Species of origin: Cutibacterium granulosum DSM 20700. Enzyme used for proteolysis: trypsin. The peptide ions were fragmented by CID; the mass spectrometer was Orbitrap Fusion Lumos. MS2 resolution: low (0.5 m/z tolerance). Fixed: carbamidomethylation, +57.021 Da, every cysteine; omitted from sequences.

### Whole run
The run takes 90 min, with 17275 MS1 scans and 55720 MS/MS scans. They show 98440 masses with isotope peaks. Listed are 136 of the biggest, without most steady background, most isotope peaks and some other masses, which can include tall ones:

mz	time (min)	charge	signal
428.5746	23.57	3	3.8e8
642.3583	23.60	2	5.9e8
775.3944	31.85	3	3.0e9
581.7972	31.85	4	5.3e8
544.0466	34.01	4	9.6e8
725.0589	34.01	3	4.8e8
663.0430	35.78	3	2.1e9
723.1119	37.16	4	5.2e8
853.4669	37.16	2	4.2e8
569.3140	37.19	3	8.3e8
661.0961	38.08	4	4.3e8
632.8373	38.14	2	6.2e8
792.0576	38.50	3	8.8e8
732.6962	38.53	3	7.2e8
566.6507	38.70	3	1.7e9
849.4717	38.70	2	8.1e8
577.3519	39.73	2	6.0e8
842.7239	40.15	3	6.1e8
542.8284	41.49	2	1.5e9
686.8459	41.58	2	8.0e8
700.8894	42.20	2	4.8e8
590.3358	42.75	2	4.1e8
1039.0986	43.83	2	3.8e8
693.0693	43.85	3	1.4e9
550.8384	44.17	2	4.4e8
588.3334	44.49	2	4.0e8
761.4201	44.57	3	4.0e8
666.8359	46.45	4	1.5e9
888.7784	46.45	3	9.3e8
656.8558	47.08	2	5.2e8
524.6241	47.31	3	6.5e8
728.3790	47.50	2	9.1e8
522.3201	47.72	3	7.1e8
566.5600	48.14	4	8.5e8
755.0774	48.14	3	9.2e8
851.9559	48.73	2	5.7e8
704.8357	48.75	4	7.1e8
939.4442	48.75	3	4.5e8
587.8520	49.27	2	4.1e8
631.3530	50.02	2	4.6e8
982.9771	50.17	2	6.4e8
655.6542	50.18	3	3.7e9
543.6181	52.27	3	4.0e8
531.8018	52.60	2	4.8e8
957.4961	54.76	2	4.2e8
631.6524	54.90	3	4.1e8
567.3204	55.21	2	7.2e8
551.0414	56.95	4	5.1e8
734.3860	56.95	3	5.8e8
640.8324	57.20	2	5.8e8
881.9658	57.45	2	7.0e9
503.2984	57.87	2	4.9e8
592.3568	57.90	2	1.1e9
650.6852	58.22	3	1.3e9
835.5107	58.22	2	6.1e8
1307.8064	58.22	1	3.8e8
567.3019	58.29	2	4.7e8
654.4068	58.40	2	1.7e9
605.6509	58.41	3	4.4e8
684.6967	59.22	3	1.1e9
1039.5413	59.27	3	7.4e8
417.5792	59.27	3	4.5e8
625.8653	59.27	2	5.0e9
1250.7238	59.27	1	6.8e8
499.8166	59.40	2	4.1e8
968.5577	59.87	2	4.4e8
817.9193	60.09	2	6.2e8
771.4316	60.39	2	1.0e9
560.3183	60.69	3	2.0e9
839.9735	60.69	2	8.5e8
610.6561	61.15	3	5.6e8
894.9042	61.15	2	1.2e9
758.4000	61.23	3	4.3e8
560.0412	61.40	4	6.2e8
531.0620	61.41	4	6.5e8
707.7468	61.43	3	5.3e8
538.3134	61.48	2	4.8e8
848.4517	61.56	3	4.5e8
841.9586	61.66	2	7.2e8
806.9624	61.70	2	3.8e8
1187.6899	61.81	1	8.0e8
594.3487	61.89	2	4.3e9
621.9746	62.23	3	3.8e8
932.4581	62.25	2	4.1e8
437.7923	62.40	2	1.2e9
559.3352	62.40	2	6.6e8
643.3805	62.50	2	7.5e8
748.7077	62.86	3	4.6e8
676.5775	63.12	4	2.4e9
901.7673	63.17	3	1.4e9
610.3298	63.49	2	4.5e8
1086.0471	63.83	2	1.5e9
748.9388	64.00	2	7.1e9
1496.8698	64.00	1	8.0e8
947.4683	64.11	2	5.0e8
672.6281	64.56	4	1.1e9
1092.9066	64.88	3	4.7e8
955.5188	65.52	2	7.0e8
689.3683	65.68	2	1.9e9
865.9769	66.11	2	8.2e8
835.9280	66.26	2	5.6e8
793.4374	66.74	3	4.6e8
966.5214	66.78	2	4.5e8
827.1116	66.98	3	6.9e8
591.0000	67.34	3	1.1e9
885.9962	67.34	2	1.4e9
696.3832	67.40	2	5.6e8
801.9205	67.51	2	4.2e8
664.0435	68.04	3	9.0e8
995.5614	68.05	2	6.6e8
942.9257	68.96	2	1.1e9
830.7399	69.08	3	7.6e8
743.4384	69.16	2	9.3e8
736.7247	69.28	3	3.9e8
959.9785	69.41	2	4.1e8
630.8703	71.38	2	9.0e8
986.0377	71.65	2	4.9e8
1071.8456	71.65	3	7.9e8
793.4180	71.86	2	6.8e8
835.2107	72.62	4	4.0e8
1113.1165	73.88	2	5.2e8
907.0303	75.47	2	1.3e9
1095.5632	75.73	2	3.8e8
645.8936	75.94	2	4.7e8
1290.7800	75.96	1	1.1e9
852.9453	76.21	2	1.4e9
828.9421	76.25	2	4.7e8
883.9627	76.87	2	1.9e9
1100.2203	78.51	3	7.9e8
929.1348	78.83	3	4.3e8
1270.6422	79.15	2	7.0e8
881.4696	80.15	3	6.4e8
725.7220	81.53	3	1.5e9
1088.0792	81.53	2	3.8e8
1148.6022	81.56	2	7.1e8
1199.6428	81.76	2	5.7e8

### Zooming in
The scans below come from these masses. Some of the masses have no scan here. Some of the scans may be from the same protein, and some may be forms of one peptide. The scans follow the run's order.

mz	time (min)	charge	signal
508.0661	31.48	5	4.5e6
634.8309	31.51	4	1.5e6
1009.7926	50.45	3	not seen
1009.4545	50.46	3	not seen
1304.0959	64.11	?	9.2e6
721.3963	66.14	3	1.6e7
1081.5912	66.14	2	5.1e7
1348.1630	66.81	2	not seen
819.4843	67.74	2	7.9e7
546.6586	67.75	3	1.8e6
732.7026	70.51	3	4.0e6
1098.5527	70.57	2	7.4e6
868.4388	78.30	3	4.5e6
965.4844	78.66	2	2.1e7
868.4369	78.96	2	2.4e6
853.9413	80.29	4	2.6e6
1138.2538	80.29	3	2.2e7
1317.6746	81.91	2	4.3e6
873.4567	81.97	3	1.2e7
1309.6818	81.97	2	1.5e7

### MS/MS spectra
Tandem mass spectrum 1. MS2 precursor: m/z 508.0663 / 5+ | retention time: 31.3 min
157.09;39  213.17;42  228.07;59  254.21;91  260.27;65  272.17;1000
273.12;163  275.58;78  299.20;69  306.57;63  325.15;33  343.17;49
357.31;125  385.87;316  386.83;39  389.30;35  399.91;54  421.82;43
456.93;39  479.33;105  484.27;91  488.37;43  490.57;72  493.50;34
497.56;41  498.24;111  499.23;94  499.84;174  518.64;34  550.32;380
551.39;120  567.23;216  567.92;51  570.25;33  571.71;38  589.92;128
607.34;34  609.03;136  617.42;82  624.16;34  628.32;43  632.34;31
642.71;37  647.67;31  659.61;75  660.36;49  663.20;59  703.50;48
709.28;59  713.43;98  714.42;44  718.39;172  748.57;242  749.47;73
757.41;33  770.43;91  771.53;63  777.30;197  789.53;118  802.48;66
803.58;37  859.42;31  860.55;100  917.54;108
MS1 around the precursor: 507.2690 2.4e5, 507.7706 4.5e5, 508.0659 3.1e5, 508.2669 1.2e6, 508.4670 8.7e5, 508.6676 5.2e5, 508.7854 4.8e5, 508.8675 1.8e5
Candidate sequences:
  RPAPGAYGPDYHGPRPIHLPDPR 0.99
From: Putative methyltransferase (H641_01483, U1F2M3)
Fragment annotation: 254.21 (b2); 272.17 (y2); 299.20 (y5++); 325.15 (b3); 357.31 (b7++); 385.87 (b8++); 479.33 (b5); 484.27 (y4); 550.32 (b6); 551.39 (b6 iso1); 589.92 (y15+++); 609.03 (y16+++); 713.43 (b7); 714.42 (b7 iso1); 770.43 (b8)

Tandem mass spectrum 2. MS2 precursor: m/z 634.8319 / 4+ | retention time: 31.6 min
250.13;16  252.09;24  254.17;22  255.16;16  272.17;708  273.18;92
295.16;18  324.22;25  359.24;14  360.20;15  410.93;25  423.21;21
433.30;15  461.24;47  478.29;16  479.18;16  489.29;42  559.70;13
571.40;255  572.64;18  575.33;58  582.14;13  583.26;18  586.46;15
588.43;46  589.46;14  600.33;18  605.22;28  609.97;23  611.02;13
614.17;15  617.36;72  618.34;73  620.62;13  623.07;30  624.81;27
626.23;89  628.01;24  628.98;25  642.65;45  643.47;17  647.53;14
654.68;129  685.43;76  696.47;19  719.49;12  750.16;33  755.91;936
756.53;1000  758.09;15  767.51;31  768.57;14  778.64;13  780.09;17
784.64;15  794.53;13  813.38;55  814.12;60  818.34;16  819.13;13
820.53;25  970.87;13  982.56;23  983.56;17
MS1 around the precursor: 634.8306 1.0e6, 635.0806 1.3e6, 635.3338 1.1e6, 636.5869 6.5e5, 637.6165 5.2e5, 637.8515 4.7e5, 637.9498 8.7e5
Candidate sequences:
  RPAPGAYGPDYHGPRPIHLPDPR 0.80
From: Putative methyltransferase (H641_01483, U1F2M3), if the peptide is right
Fragment annotation: 272.17 (y2); 461.24 (b5-H2O); 628.01 (y11++); 755.91 (b21+++); 982.56 (b10); 983.56 (b10 iso1)

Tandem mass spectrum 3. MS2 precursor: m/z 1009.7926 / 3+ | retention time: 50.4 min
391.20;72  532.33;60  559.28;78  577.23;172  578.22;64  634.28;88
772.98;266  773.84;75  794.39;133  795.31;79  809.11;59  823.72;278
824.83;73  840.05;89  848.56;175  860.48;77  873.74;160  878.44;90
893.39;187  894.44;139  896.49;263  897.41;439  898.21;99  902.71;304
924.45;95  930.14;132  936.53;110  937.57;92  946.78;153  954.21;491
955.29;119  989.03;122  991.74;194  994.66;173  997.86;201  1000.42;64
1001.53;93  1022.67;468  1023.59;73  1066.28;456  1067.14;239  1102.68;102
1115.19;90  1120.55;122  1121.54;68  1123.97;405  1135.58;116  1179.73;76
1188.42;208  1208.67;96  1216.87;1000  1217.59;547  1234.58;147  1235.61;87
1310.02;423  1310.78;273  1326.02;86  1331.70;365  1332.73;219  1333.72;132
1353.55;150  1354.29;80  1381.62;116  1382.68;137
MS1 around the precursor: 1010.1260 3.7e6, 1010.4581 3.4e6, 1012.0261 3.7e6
Candidate sequences:
  YGTSWGEDSHN[Deamidated]FTGRPVIEVCQEMAR 0.60
  YGTSWGEDSHNFTGRPVIEVCQEMAR with an M+1 precursor 0.20
  YGTSWGEDSHNFTGRPVIEVCQ[Deamidated]EMAR 0.10
A deamidated peptide is hard to tell from a heavier isotope of the unmodified one.
From: Putative methyltransferase (H641_01483, U1F2M3)
Fragment annotation (top candidate): 577.23 (b5-H2O); 578.22 (b5-H2O iso1); 634.28 (y5); 772.98 (y13++); 794.39 (y6); 795.31 (y6 iso1); 823.72 (y14++); 840.05 (b15-H2O++); 878.44 (b8-H2O); 893.39 (y7); 896.49 (b8); 897.41 (b16++ or y15++); 954.21 (y16++); 994.66 (b18-H2O++); 1022.67 (y8); 1023.59 (y8 iso1); 1066.28 (y18++); 1120.55 (b10); 1121.54 (b10 iso1); 1123.97 (y19++); 1135.58 (y9); 1179.73 (y20-H2O++); 1216.87 (y21++); 1234.58 (y10); 1310.02 (y22++); 1326.02 (b23++); 1331.70 (y11); 1332.73 (y11 iso1); 1353.55 (y23++); 1382.68 (b12)

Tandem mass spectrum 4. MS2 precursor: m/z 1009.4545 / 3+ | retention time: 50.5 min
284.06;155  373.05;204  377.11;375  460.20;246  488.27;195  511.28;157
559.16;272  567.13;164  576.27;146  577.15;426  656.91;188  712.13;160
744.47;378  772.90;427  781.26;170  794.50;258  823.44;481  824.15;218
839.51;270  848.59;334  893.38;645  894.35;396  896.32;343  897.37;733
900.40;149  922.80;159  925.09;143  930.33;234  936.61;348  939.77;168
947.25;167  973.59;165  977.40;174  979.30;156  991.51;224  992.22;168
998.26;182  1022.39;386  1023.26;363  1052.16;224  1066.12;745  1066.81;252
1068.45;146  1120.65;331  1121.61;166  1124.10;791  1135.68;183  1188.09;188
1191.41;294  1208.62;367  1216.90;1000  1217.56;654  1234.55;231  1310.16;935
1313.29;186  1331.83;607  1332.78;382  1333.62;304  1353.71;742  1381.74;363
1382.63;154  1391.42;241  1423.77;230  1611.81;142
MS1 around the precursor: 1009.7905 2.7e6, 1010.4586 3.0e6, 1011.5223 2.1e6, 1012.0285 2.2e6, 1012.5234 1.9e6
Candidate sequences:
  YGTSWGEDSHNFTGRPVIEVCQEMAR 0.99
From: Putative methyltransferase (H641_01483, U1F2M3)
Fragment annotation: 377.11 (y3); 488.27 (y4-H2O); 577.15 (b5-H2O); 712.13 (b19+++); 744.47 (y12++); 772.90 (y13++); 781.26 (b7); 794.50 (y6); 823.44 (y14++); 839.51 (b15-H2O++); 848.59 (b15++); 893.38 (y7); 894.35 (y7 iso1); 896.32 (b8); 897.37 (y15++ or b16++); 1022.39 (y8); 1066.12 (y18++); 1120.65 (b10); 1121.61 (b10 iso1); 1135.68 (y9); 1188.09 (y20++ or b21-H2O++); 1216.90 (y21++); 1234.55 (y10 or b11); 1331.83 (y11); 1332.78 (y11 iso1); 1381.74 (b12); 1382.63 (b12 iso1); 1391.42 (b24++)

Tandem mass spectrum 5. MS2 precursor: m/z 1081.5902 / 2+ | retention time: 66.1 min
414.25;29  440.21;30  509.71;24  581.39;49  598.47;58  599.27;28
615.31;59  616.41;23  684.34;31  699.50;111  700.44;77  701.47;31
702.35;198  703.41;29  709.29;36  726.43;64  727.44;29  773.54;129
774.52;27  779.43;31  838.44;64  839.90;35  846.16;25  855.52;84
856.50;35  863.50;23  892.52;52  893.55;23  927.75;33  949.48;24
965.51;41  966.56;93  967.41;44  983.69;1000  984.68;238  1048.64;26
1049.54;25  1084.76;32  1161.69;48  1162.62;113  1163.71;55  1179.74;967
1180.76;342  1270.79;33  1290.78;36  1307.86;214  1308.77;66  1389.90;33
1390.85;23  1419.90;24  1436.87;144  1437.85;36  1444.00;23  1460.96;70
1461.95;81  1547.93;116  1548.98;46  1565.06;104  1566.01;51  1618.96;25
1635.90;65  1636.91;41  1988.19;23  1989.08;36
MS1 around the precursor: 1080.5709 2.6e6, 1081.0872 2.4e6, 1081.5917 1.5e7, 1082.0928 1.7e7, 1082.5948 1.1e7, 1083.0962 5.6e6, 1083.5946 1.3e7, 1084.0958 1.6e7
Candidate sequences:
  LWNLAQEQPVPLASGGGGVLR 0.99
From: Putative methyltransferase (H641_01483, U1F2M3)
Fragment annotation: 414.25 (b3); 581.39 (b5-NH3); 615.31 (y7); 616.41 (y7 iso1); 702.35 (y8); 703.41 (y8 iso1); 726.43 (b6); 727.44 (b6 iso1); 773.54 (y9); 774.52 (y9 iso1); 838.44 (b7-NH3); 855.52 (b7); 856.50 (b7 iso1); 966.56 (b8-NH3); 967.41 (b8-NH3 iso1); 983.69 (y11); 984.68 (y11 iso1); 1162.62 (b10-NH3); 1163.71 (b10-NH3 iso1); 1179.74 (y13 or b10); 1290.78 (y14-NH3); 1307.86 (y14); 1308.77 (y14 iso1); 1389.90 (b12); 1390.85 (b12 iso1); 1419.90 (y15-NH3); 1436.87 (y15); 1437.85 (y15 iso1); 1444.00 (b13-NH3); 1460.96 (b13); 1547.93 (b14); 1548.98 (b14 iso1); 1565.06 (y16); 1566.01 (y16 iso1); 1618.96 (y17-NH3); 1635.90 (y17); 1636.91 (y17 iso1); 1988.19 (b20)

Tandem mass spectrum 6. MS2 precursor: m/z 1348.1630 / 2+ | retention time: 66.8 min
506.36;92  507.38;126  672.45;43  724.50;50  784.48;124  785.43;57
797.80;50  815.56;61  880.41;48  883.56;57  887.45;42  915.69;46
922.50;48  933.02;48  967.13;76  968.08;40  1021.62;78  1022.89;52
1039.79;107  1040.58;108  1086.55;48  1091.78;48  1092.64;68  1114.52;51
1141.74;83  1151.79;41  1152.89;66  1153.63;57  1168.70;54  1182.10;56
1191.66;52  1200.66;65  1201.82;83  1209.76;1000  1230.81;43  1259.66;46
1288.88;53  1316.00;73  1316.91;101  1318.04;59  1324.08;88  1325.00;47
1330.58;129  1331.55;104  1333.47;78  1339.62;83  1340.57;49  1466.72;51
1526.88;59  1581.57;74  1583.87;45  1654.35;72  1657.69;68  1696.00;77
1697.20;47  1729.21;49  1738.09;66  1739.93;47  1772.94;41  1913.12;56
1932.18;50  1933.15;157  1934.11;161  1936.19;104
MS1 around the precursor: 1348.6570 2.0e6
Candidate sequences: not identified

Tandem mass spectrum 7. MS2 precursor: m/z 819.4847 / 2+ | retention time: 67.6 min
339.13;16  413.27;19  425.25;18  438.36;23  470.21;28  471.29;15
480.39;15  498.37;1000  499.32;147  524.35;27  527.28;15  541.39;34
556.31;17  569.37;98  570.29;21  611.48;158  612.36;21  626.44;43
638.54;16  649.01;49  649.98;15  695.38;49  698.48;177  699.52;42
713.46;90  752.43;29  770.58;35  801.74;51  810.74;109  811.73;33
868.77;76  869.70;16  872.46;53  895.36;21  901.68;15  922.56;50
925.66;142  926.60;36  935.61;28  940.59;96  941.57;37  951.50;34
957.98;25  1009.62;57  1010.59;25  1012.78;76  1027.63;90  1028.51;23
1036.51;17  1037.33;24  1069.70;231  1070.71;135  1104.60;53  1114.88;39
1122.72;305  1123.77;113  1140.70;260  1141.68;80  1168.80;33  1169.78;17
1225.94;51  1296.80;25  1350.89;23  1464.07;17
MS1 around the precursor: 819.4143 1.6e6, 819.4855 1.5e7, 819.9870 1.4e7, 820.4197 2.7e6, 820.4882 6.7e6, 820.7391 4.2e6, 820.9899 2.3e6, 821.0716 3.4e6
Candidate sequences:
  VLEAGVGSGGLSIPLLR 0.99
From: Putative methyltransferase (H641_01483, U1F2M3)
Fragment annotation: 413.27 (b4); 470.21 (b5); 480.39 (y4-H2O); 498.37 (y4); 499.32 (y4 iso1); 541.39 (a6); 569.37 (b6); 570.29 (b6 iso1); 611.48 (y5); 612.36 (y5 iso1); 626.44 (b7); 649.01 (y14++); 695.38 (b8-H2O); 698.48 (y6); 699.52 (y6 iso1); 713.46 (b8); 752.43 (b9-H2O); 810.74 (precursor-H2O++); 868.77 (y8); 869.70 (y8 iso1); 922.56 (b11-H2O); 925.66 (y9); 926.60 (y9 iso1); 940.59 (b11); 941.57 (b11 iso1); 1009.62 (b12-H2O); 1012.78 (y10); 1027.63 (b12); 1028.51 (b12 iso1); 1069.70 (y11); 1070.71 (y11 iso1); 1122.72 (b13-H2O); 1123.77 (b13-H2O iso1); 1140.70 (b13); 1141.68 (b13 iso1); 1168.80 (y12); 1169.78 (y12 iso1); 1225.94 (y13); 1296.80 (y14); 1350.89 (b15)

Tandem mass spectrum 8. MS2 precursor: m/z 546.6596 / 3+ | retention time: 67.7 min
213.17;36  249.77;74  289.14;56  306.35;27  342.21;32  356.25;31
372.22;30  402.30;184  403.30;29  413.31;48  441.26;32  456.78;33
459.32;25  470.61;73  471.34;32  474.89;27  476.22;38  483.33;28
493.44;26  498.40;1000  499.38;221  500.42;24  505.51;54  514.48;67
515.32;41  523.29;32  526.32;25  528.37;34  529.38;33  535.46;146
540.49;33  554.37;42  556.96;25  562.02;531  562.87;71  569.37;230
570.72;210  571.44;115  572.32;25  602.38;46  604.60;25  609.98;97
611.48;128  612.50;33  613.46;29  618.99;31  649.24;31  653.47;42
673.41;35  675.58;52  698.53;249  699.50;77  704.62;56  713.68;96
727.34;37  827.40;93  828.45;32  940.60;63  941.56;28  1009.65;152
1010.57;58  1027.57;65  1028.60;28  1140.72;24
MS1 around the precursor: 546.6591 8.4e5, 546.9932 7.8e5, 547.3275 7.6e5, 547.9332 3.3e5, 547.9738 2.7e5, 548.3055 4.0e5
Same neutral mass as scan 7, in a different charge state and at about the same time. The peaks in common include that scan's b4, b6, b11, b12, b13, y4, y5 and y6.
Candidate sequences:
  VLEAGVGSGGLSIPLLR 0.99
From: Putative methyltransferase (H641_01483, U1F2M3)
Fragment annotation: 213.17 (b2); 249.77 (y4++); 342.21 (b3); 413.31 (b4); 498.40 (y4); 499.38 (y4 iso1); 535.46 (y11++); 562.02 (b13-H2O++); 569.37 (b6); 570.72 (b13++); 611.48 (y5); 612.50 (y5 iso1); 698.53 (y6); 699.50 (y6 iso1); 713.68 (y15++); 827.40 (b10); 828.45 (b10 iso1); 940.60 (b11); 941.56 (b11 iso1); 1009.65 (b12-H2O); 1010.57 (b12-H2O iso1); 1027.57 (b12); 1028.60 (b12 iso1); 1140.72 (b13)

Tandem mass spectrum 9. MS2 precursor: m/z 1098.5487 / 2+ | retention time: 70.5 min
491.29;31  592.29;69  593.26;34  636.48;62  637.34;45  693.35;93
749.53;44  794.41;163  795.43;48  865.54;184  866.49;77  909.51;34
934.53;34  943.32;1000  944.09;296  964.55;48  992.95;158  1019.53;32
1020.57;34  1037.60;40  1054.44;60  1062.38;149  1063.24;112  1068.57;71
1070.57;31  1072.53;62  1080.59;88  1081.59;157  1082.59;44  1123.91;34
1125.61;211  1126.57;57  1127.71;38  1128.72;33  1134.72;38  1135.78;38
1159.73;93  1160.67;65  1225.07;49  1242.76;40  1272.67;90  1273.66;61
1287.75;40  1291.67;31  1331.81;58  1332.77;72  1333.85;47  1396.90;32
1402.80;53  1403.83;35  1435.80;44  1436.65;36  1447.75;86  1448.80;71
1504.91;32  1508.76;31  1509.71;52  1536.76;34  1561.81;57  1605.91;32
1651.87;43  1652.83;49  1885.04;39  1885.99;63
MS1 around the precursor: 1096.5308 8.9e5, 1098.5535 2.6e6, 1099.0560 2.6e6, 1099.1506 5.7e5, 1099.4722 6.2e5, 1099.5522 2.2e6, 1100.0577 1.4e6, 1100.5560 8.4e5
Candidate sequences:
  VLVPGGLLCCYVATTTQMGR 0.90
From: Putative methyltransferase (H641_01483, U1F2M3)
Fragment annotation: 491.29 (y4); 592.29 (y5); 593.26 (y5 iso1); 636.48 (b7); 693.35 (y6); 749.53 (b8); 794.41 (y7); 795.43 (y7 iso1); 865.54 (y8); 866.49 (y8 iso1); 909.51 (b9); 943.32 (y17++); 964.55 (y9); 992.95 (y18++); 1287.75 (y11); 1331.81 (b12); 1402.80 (b13); 1403.83 (b13 iso1); 1447.75 (y12); 1448.80 (y12 iso1); 1885.04 (y17)

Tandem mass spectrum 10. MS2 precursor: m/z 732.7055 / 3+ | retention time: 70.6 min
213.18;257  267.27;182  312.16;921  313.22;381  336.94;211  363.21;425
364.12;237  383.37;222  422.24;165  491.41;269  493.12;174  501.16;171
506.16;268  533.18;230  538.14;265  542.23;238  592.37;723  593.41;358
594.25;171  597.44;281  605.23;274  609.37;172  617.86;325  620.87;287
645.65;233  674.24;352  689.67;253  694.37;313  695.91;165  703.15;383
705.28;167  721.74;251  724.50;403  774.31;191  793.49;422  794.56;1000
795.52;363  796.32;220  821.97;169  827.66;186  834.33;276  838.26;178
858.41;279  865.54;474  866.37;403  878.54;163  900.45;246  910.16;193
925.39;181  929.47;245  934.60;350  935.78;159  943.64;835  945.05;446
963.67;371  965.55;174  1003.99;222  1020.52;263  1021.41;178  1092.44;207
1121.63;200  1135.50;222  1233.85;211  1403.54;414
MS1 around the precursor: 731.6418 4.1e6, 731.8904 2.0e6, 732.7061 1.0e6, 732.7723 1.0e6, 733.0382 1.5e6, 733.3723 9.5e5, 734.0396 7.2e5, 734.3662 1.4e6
The same neutral mass as scan 9, in a different charge state and at about the same time. The peaks in common include scan 9's y4, y5, y7 and y8.
Candidate sequences:
  VLVPGGLLCCYVATTTQMGR 0.90
From: Putative methyltransferase (H641_01483, U1F2M3)
Fragment annotation: 213.18 (b2); 312.16 (b3); 363.21 (y3); 491.41 (y4); 592.37 (y5); 593.41 (y5 iso1); 724.50 (y12++); 794.56 (y7); 795.52 (y7 iso1); 865.54 (y8)

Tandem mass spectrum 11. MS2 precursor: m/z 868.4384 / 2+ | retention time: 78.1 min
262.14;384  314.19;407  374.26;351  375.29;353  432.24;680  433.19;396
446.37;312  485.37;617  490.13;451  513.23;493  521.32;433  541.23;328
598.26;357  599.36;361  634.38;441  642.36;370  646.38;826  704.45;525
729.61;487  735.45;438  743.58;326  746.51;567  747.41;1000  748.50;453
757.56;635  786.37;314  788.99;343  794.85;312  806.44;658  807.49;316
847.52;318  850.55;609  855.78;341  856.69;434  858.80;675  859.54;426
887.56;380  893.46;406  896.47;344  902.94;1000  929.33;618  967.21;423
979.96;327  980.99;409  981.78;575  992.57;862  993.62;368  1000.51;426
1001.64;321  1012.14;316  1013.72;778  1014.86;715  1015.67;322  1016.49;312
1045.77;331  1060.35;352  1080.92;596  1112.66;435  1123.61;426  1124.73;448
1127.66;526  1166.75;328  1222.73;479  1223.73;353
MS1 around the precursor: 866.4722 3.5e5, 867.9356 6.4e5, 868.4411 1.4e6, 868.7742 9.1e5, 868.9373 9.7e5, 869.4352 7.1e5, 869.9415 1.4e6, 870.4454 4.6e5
Candidate sequences:
  EAAQIVMWADVFAGAR with an M+1 precursor 0.90
From: Putative methyltransferase (H641_01483, U1F2M3)
Fragment annotation: 374.26 (y4); 513.23 (b5); 521.32 (y5); 735.45 (y7); 743.58 (b7); 806.44 (y8); 807.49 (y8 iso1); 858.80 (precursor-H2O++); 929.33 (b8); 992.57 (y9); 993.62 (y9 iso1); 1000.51 (b9); 1001.64 (b9 iso1); 1123.61 (y10); 1222.73 (y11); 1223.73 (y11 iso1)

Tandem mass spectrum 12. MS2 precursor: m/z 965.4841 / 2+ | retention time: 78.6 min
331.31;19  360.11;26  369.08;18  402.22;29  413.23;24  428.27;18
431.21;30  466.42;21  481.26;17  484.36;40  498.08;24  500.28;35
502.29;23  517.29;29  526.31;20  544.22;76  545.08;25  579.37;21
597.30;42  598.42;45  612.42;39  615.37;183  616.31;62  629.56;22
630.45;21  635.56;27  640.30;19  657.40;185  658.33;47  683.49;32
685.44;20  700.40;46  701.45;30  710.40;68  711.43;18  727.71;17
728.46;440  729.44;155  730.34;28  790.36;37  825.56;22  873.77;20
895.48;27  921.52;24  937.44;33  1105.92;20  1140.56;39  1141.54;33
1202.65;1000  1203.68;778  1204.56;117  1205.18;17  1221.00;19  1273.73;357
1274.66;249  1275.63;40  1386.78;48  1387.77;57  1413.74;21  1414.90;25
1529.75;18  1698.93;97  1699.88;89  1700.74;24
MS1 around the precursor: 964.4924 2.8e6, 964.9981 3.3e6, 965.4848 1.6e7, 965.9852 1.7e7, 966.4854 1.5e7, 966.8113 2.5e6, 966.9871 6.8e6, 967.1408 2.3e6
Candidate sequences:
  AILDMLAPWECIDAVGR 0.99
From: Putative methyltransferase (H641_01483, U1F2M3)
Fragment annotation: 331.31 (y3); 402.22 (y4); 413.23 (b4); 500.28 (y5-NH3); 517.29 (y5); 526.31 (b5-H2O); 612.42 (y6-H2O); 629.56 (a6); 657.40 (b6); 658.33 (b6 iso1); 700.40 (a7); 710.40 (b7-H2O); 711.43 (b7-H2O iso1); 728.46 (b7); 729.44 (b7 iso1); 790.36 (y7); 825.56 (b8); 873.77 (y15++); 1140.56 (b10); 1141.54 (b10 iso1); 1202.65 (y10); 1203.68 (y10 iso1); 1273.73 (y11); 1274.66 (y11 iso1); 1386.78 (y12); 1413.74 (b12); 1698.93 (b15); 1699.88 (b15 iso1)

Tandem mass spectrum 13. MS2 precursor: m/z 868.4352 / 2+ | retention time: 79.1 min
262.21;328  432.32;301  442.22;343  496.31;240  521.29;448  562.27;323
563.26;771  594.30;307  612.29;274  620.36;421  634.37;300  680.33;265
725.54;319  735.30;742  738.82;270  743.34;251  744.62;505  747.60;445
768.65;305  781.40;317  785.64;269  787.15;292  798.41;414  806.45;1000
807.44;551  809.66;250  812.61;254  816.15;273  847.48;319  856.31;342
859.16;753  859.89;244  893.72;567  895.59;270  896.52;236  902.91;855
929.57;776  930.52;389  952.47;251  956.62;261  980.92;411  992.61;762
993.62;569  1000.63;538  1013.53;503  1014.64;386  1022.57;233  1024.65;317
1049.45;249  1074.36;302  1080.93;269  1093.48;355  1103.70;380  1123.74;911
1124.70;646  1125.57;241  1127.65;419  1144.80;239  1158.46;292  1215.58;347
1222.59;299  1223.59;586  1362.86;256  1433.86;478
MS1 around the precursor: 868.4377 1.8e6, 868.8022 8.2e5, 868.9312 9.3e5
Candidate sequences:
  EAAQIVMWADVFAGAR with an M+1 precursor 0.90
From: Putative methyltransferase (H641_01483, U1F2M3)
Fragment annotation: 496.31 (b5-NH3); 521.29 (y5); 562.27 (y10++); 594.30 (b6-H2O); 612.29 (b6); 620.36 (y6); 735.30 (y7); 743.34 (b7); 806.45 (y8); 807.44 (y8 iso1); 859.16 (precursor-H2O++); 859.89 (precursor-NH3++); 929.57 (b8); 930.52 (b8 iso1); 992.61 (y9); 993.62 (y9 iso1); 1000.63 (b9); 1123.74 (y10); 1124.70 (y10 iso1); 1222.59 (y11)

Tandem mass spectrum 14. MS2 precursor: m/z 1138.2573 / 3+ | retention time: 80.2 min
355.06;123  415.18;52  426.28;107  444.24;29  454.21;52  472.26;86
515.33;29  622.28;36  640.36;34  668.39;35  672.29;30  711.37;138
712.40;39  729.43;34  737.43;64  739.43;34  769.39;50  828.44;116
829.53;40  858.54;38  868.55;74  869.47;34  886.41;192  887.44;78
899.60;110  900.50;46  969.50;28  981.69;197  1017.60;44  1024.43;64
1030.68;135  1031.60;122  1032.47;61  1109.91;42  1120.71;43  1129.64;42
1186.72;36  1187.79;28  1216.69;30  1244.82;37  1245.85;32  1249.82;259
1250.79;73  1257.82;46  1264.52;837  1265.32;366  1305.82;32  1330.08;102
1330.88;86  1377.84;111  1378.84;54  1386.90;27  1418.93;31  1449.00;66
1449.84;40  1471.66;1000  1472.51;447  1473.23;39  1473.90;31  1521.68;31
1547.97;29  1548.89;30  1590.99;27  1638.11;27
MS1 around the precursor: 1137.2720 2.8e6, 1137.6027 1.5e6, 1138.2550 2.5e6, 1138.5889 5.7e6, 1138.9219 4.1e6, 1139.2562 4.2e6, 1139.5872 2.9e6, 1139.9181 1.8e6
Candidate sequences:
  EQDVPWMPGVPQLLADLHEAGVPMAIATSALR 0.90
From: Putative methyltransferase (H641_01483, U1F2M3)
Fragment annotation: 355.06 (b3-H2O); 454.21 (b4-H2O); 472.26 (b4); 737.43 (b6-H2O); 886.41 (b7); 887.44 (b7 iso1); 1030.68 (y10); 1129.64 (y11); 1186.72 (y12); 1187.79 (y12 iso1); 1257.82 (y13); 1264.52 (y25++); 1330.08 (y26++); 1386.90 (y14); 1471.66 (y28++); 1590.99 (b14)

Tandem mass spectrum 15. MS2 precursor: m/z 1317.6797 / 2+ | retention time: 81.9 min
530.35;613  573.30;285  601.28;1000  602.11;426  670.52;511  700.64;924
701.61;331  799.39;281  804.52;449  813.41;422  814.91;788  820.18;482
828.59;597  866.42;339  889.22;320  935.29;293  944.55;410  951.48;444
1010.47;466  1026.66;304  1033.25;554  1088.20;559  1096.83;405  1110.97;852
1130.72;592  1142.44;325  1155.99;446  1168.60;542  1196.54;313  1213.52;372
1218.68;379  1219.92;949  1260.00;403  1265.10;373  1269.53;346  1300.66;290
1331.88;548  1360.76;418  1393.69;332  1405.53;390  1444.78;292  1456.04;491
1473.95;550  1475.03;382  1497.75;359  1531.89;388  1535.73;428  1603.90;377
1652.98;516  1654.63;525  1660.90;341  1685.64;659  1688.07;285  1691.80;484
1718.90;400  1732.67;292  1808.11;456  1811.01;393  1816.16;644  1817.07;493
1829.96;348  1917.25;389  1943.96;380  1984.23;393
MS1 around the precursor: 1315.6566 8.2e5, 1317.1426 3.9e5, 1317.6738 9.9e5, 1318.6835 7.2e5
Candidate sequences:
  IIDN[Deamidated]GM[Oxidation]SAQDVLTEFVAIVAQLNR 0.60
  IIDNGM[Oxidation]SAQDVLTEFVAIVAQLNR with an M+1 precursor 0.15
  IIDNGM[Oxidation]SAQ[Deamidated]DVLTEFVAIVAQLNR 0.10
From: Putative methyltransferase (H641_01483, U1F2M3)
Fragment annotation (top candidate): 530.35 (y4); 601.28 (y5); 602.11 (y5 iso1); 700.64 (y6); 701.61 (y6 iso1); 813.41 (y7); 935.29 (y17-H2O++); 1130.72 (y10); 1260.00 (y11); 1360.76 (y12); 1473.95 (y13); 1475.03 (y13 iso1); 1688.07 (y15); 1732.67 (b16-H2O); 1816.16 (y16); 1817.07 (y16 iso1)

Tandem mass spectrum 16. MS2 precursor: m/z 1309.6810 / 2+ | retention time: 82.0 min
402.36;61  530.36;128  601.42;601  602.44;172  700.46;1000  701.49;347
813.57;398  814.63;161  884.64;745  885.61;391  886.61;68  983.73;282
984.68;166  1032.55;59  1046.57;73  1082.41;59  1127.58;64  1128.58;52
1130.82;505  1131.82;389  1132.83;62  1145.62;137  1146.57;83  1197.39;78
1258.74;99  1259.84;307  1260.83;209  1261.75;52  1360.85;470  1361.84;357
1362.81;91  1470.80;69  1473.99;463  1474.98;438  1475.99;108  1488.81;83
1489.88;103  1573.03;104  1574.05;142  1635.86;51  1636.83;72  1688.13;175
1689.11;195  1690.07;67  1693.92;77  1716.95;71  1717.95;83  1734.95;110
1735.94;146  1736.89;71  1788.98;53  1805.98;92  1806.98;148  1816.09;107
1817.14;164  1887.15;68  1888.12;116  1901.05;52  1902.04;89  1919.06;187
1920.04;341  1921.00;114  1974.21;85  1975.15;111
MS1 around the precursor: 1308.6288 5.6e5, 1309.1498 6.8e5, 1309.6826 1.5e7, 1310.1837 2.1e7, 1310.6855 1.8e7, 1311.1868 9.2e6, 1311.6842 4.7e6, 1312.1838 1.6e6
Candidate sequences:
  IIDN[Deamidated]GMSAQDVLTEFVAIVAQLNR 0.60
  IIDNGMSAQ[Deamidated]DVLTEFVAIVAQLNR 0.25
Positional isomers that this scan does not fully resolve.
From: Putative methyltransferase (H641_01483, U1F2M3)
Fragment annotation (top candidate): 402.36 (y3); 530.36 (y4); 601.42 (y5); 602.44 (y5 iso1); 700.46 (y6); 701.49 (y6 iso1); 813.57 (y7); 814.63 (y7 iso1); 884.64 (y8); 885.61 (y8 iso1); 983.73 (y9); 984.68 (y9 iso1); 1046.57 (b10); 1127.58 (b11-H2O); 1130.82 (y10); 1131.82 (y10 iso1); 1145.62 (b11); 1146.57 (b11 iso1); 1258.74 (b12); 1259.84 (y11); 1260.83 (y11 iso1); 1360.85 (y12); 1361.84 (y12 iso1); 1470.80 (b14-H2O); 1473.99 (y13); 1474.98 (y13 iso1); 1488.81 (b14); 1573.03 (y14); 1635.86 (b15); 1688.13 (y15); 1689.11 (y15 iso1); 1716.95 (b16-H2O); 1717.95 (b16-NH3); 1734.95 (b16); 1735.94 (b16 iso1); 1788.98 (b17-NH3); 1805.98 (b17); 1816.09 (y16); 1887.15 (y17); 1901.05 (b18-H2O); 1902.04 (b18-NH3); 1919.06 (b18); 1974.21 (y18); 1975.15 (y18 iso1)

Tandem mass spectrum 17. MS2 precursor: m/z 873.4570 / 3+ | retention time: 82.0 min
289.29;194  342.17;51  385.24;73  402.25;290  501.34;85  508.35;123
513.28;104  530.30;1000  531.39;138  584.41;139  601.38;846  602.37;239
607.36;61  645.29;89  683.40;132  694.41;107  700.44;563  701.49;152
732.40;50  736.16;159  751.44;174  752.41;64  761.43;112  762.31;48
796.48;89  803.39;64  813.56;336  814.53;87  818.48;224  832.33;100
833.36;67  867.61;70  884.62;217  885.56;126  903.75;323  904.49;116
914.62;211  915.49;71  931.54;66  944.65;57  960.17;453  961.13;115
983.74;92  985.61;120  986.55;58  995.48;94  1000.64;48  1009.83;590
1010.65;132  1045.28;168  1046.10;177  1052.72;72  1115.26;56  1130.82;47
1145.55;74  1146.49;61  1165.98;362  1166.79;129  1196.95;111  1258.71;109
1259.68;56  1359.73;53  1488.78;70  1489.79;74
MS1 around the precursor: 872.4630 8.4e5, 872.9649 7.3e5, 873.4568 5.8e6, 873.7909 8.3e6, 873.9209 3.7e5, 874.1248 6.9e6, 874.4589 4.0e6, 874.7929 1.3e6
Candidate sequences:
  IIDN[Deamidated]GMSAQDVLTEFVAIVAQLNR 0.90
From: Putative methyltransferase (H641_01483, U1F2M3)
Fragment annotation: 289.29 (y2); 342.17 (b3); 385.24 (y3-NH3); 402.25 (y3); 513.28 (y4-NH3); 530.30 (y4); 531.39 (y4 iso1); 584.41 (y5-NH3); 601.38 (y5); 602.37 (y5 iso1); 645.29 (b6); 683.40 (y6-NH3); 700.44 (y6); 701.49 (y6 iso1); 732.40 (b7); 736.16 (b14-H2O++); 796.48 (y7-NH3); 803.39 (b8); 813.56 (y7); 814.53 (y7 iso1); 818.48 (b15++); 884.62 (y8); 885.56 (y8 iso1); 903.75 (b17++); 931.54 (b9); 960.17 (b18++); 983.74 (y9); 1000.64 (b19-H2O++); 1009.83 (b19++); 1045.28 (b20++); 1145.55 (b11); 1146.49 (b11 iso1); 1165.98 (b22++); 1196.95 (y22++); 1258.71 (b12); 1359.73 (b13); 1488.78 (b14); 1489.79 (b14 iso1)

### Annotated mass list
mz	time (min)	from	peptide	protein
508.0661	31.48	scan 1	RPAPGAYGPDYHGPRPIHLPDPR	Putative methyltransferase (U1F2M3)
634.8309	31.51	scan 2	RPAPGAYGPDYHGPRPIHLPDPR (uncertain)	Putative methyltransferase (U1F2M3), if the peptide is right
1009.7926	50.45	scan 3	YGTSWGEDSHN[Deamidated]FTGRPVIEVCQEMAR (uncertain)	Putative methyltransferase (U1F2M3)
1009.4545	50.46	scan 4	YGTSWGEDSHNFTGRPVIEVCQEMAR	Putative methyltransferase (U1F2M3)
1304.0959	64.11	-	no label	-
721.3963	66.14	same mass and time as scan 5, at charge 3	LWNLAQEQPVPLASGGGGVLR	Putative methyltransferase (U1F2M3)
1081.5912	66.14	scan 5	LWNLAQEQPVPLASGGGGVLR	Putative methyltransferase (U1F2M3)
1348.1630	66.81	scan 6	no label	-
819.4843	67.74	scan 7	VLEAGVGSGGLSIPLLR	Putative methyltransferase (U1F2M3)
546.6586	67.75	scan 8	VLEAGVGSGGLSIPLLR	Putative methyltransferase (U1F2M3)
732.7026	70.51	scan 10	VLVPGGLLCCYVATTTQMGR	Putative methyltransferase (U1F2M3)
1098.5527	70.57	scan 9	VLVPGGLLCCYVATTTQMGR	Putative methyltransferase (U1F2M3)
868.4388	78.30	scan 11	EAAQIVMWADVFAGAR with an M+1 precursor	Putative methyltransferase (U1F2M3)
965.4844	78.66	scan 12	AILDMLAPWECIDAVGR	Putative methyltransferase (U1F2M3)
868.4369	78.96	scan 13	EAAQIVMWADVFAGAR with an M+1 precursor	Putative methyltransferase (U1F2M3)
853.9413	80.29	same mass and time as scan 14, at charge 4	EQDVPWMPGVPQLLADLHEAGVPMAIATSALR	Putative methyltransferase (U1F2M3)
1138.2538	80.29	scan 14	EQDVPWMPGVPQLLADLHEAGVPMAIATSALR	Putative methyltransferase (U1F2M3)
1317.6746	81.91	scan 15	IIDN[Deamidated]GM[Oxidation]SAQDVLTEFVAIVAQLNR (modification uncertain)	Putative methyltransferase (U1F2M3)
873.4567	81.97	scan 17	IIDN[Deamidated]GMSAQDVLTEFVAIVAQLNR	Putative methyltransferase (U1F2M3)
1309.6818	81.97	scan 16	IIDN[Deamidated]GMSAQDVLTEFVAIVAQLNR (site uncertain)	Putative methyltransferase (U1F2M3)

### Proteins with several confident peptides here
- Scans 1, 3, 4, 5, 7, 8, 9, 10, 11, 12, 13, 14, 15, 16 and 17: 9 peptides of Putative methyltransferase (H641_01483, U1F2M3). These scans cover residues 33-114, 216-236, 315-347, 402-438 and 500-522 of its 535 residues. Scan 2 may belong here too.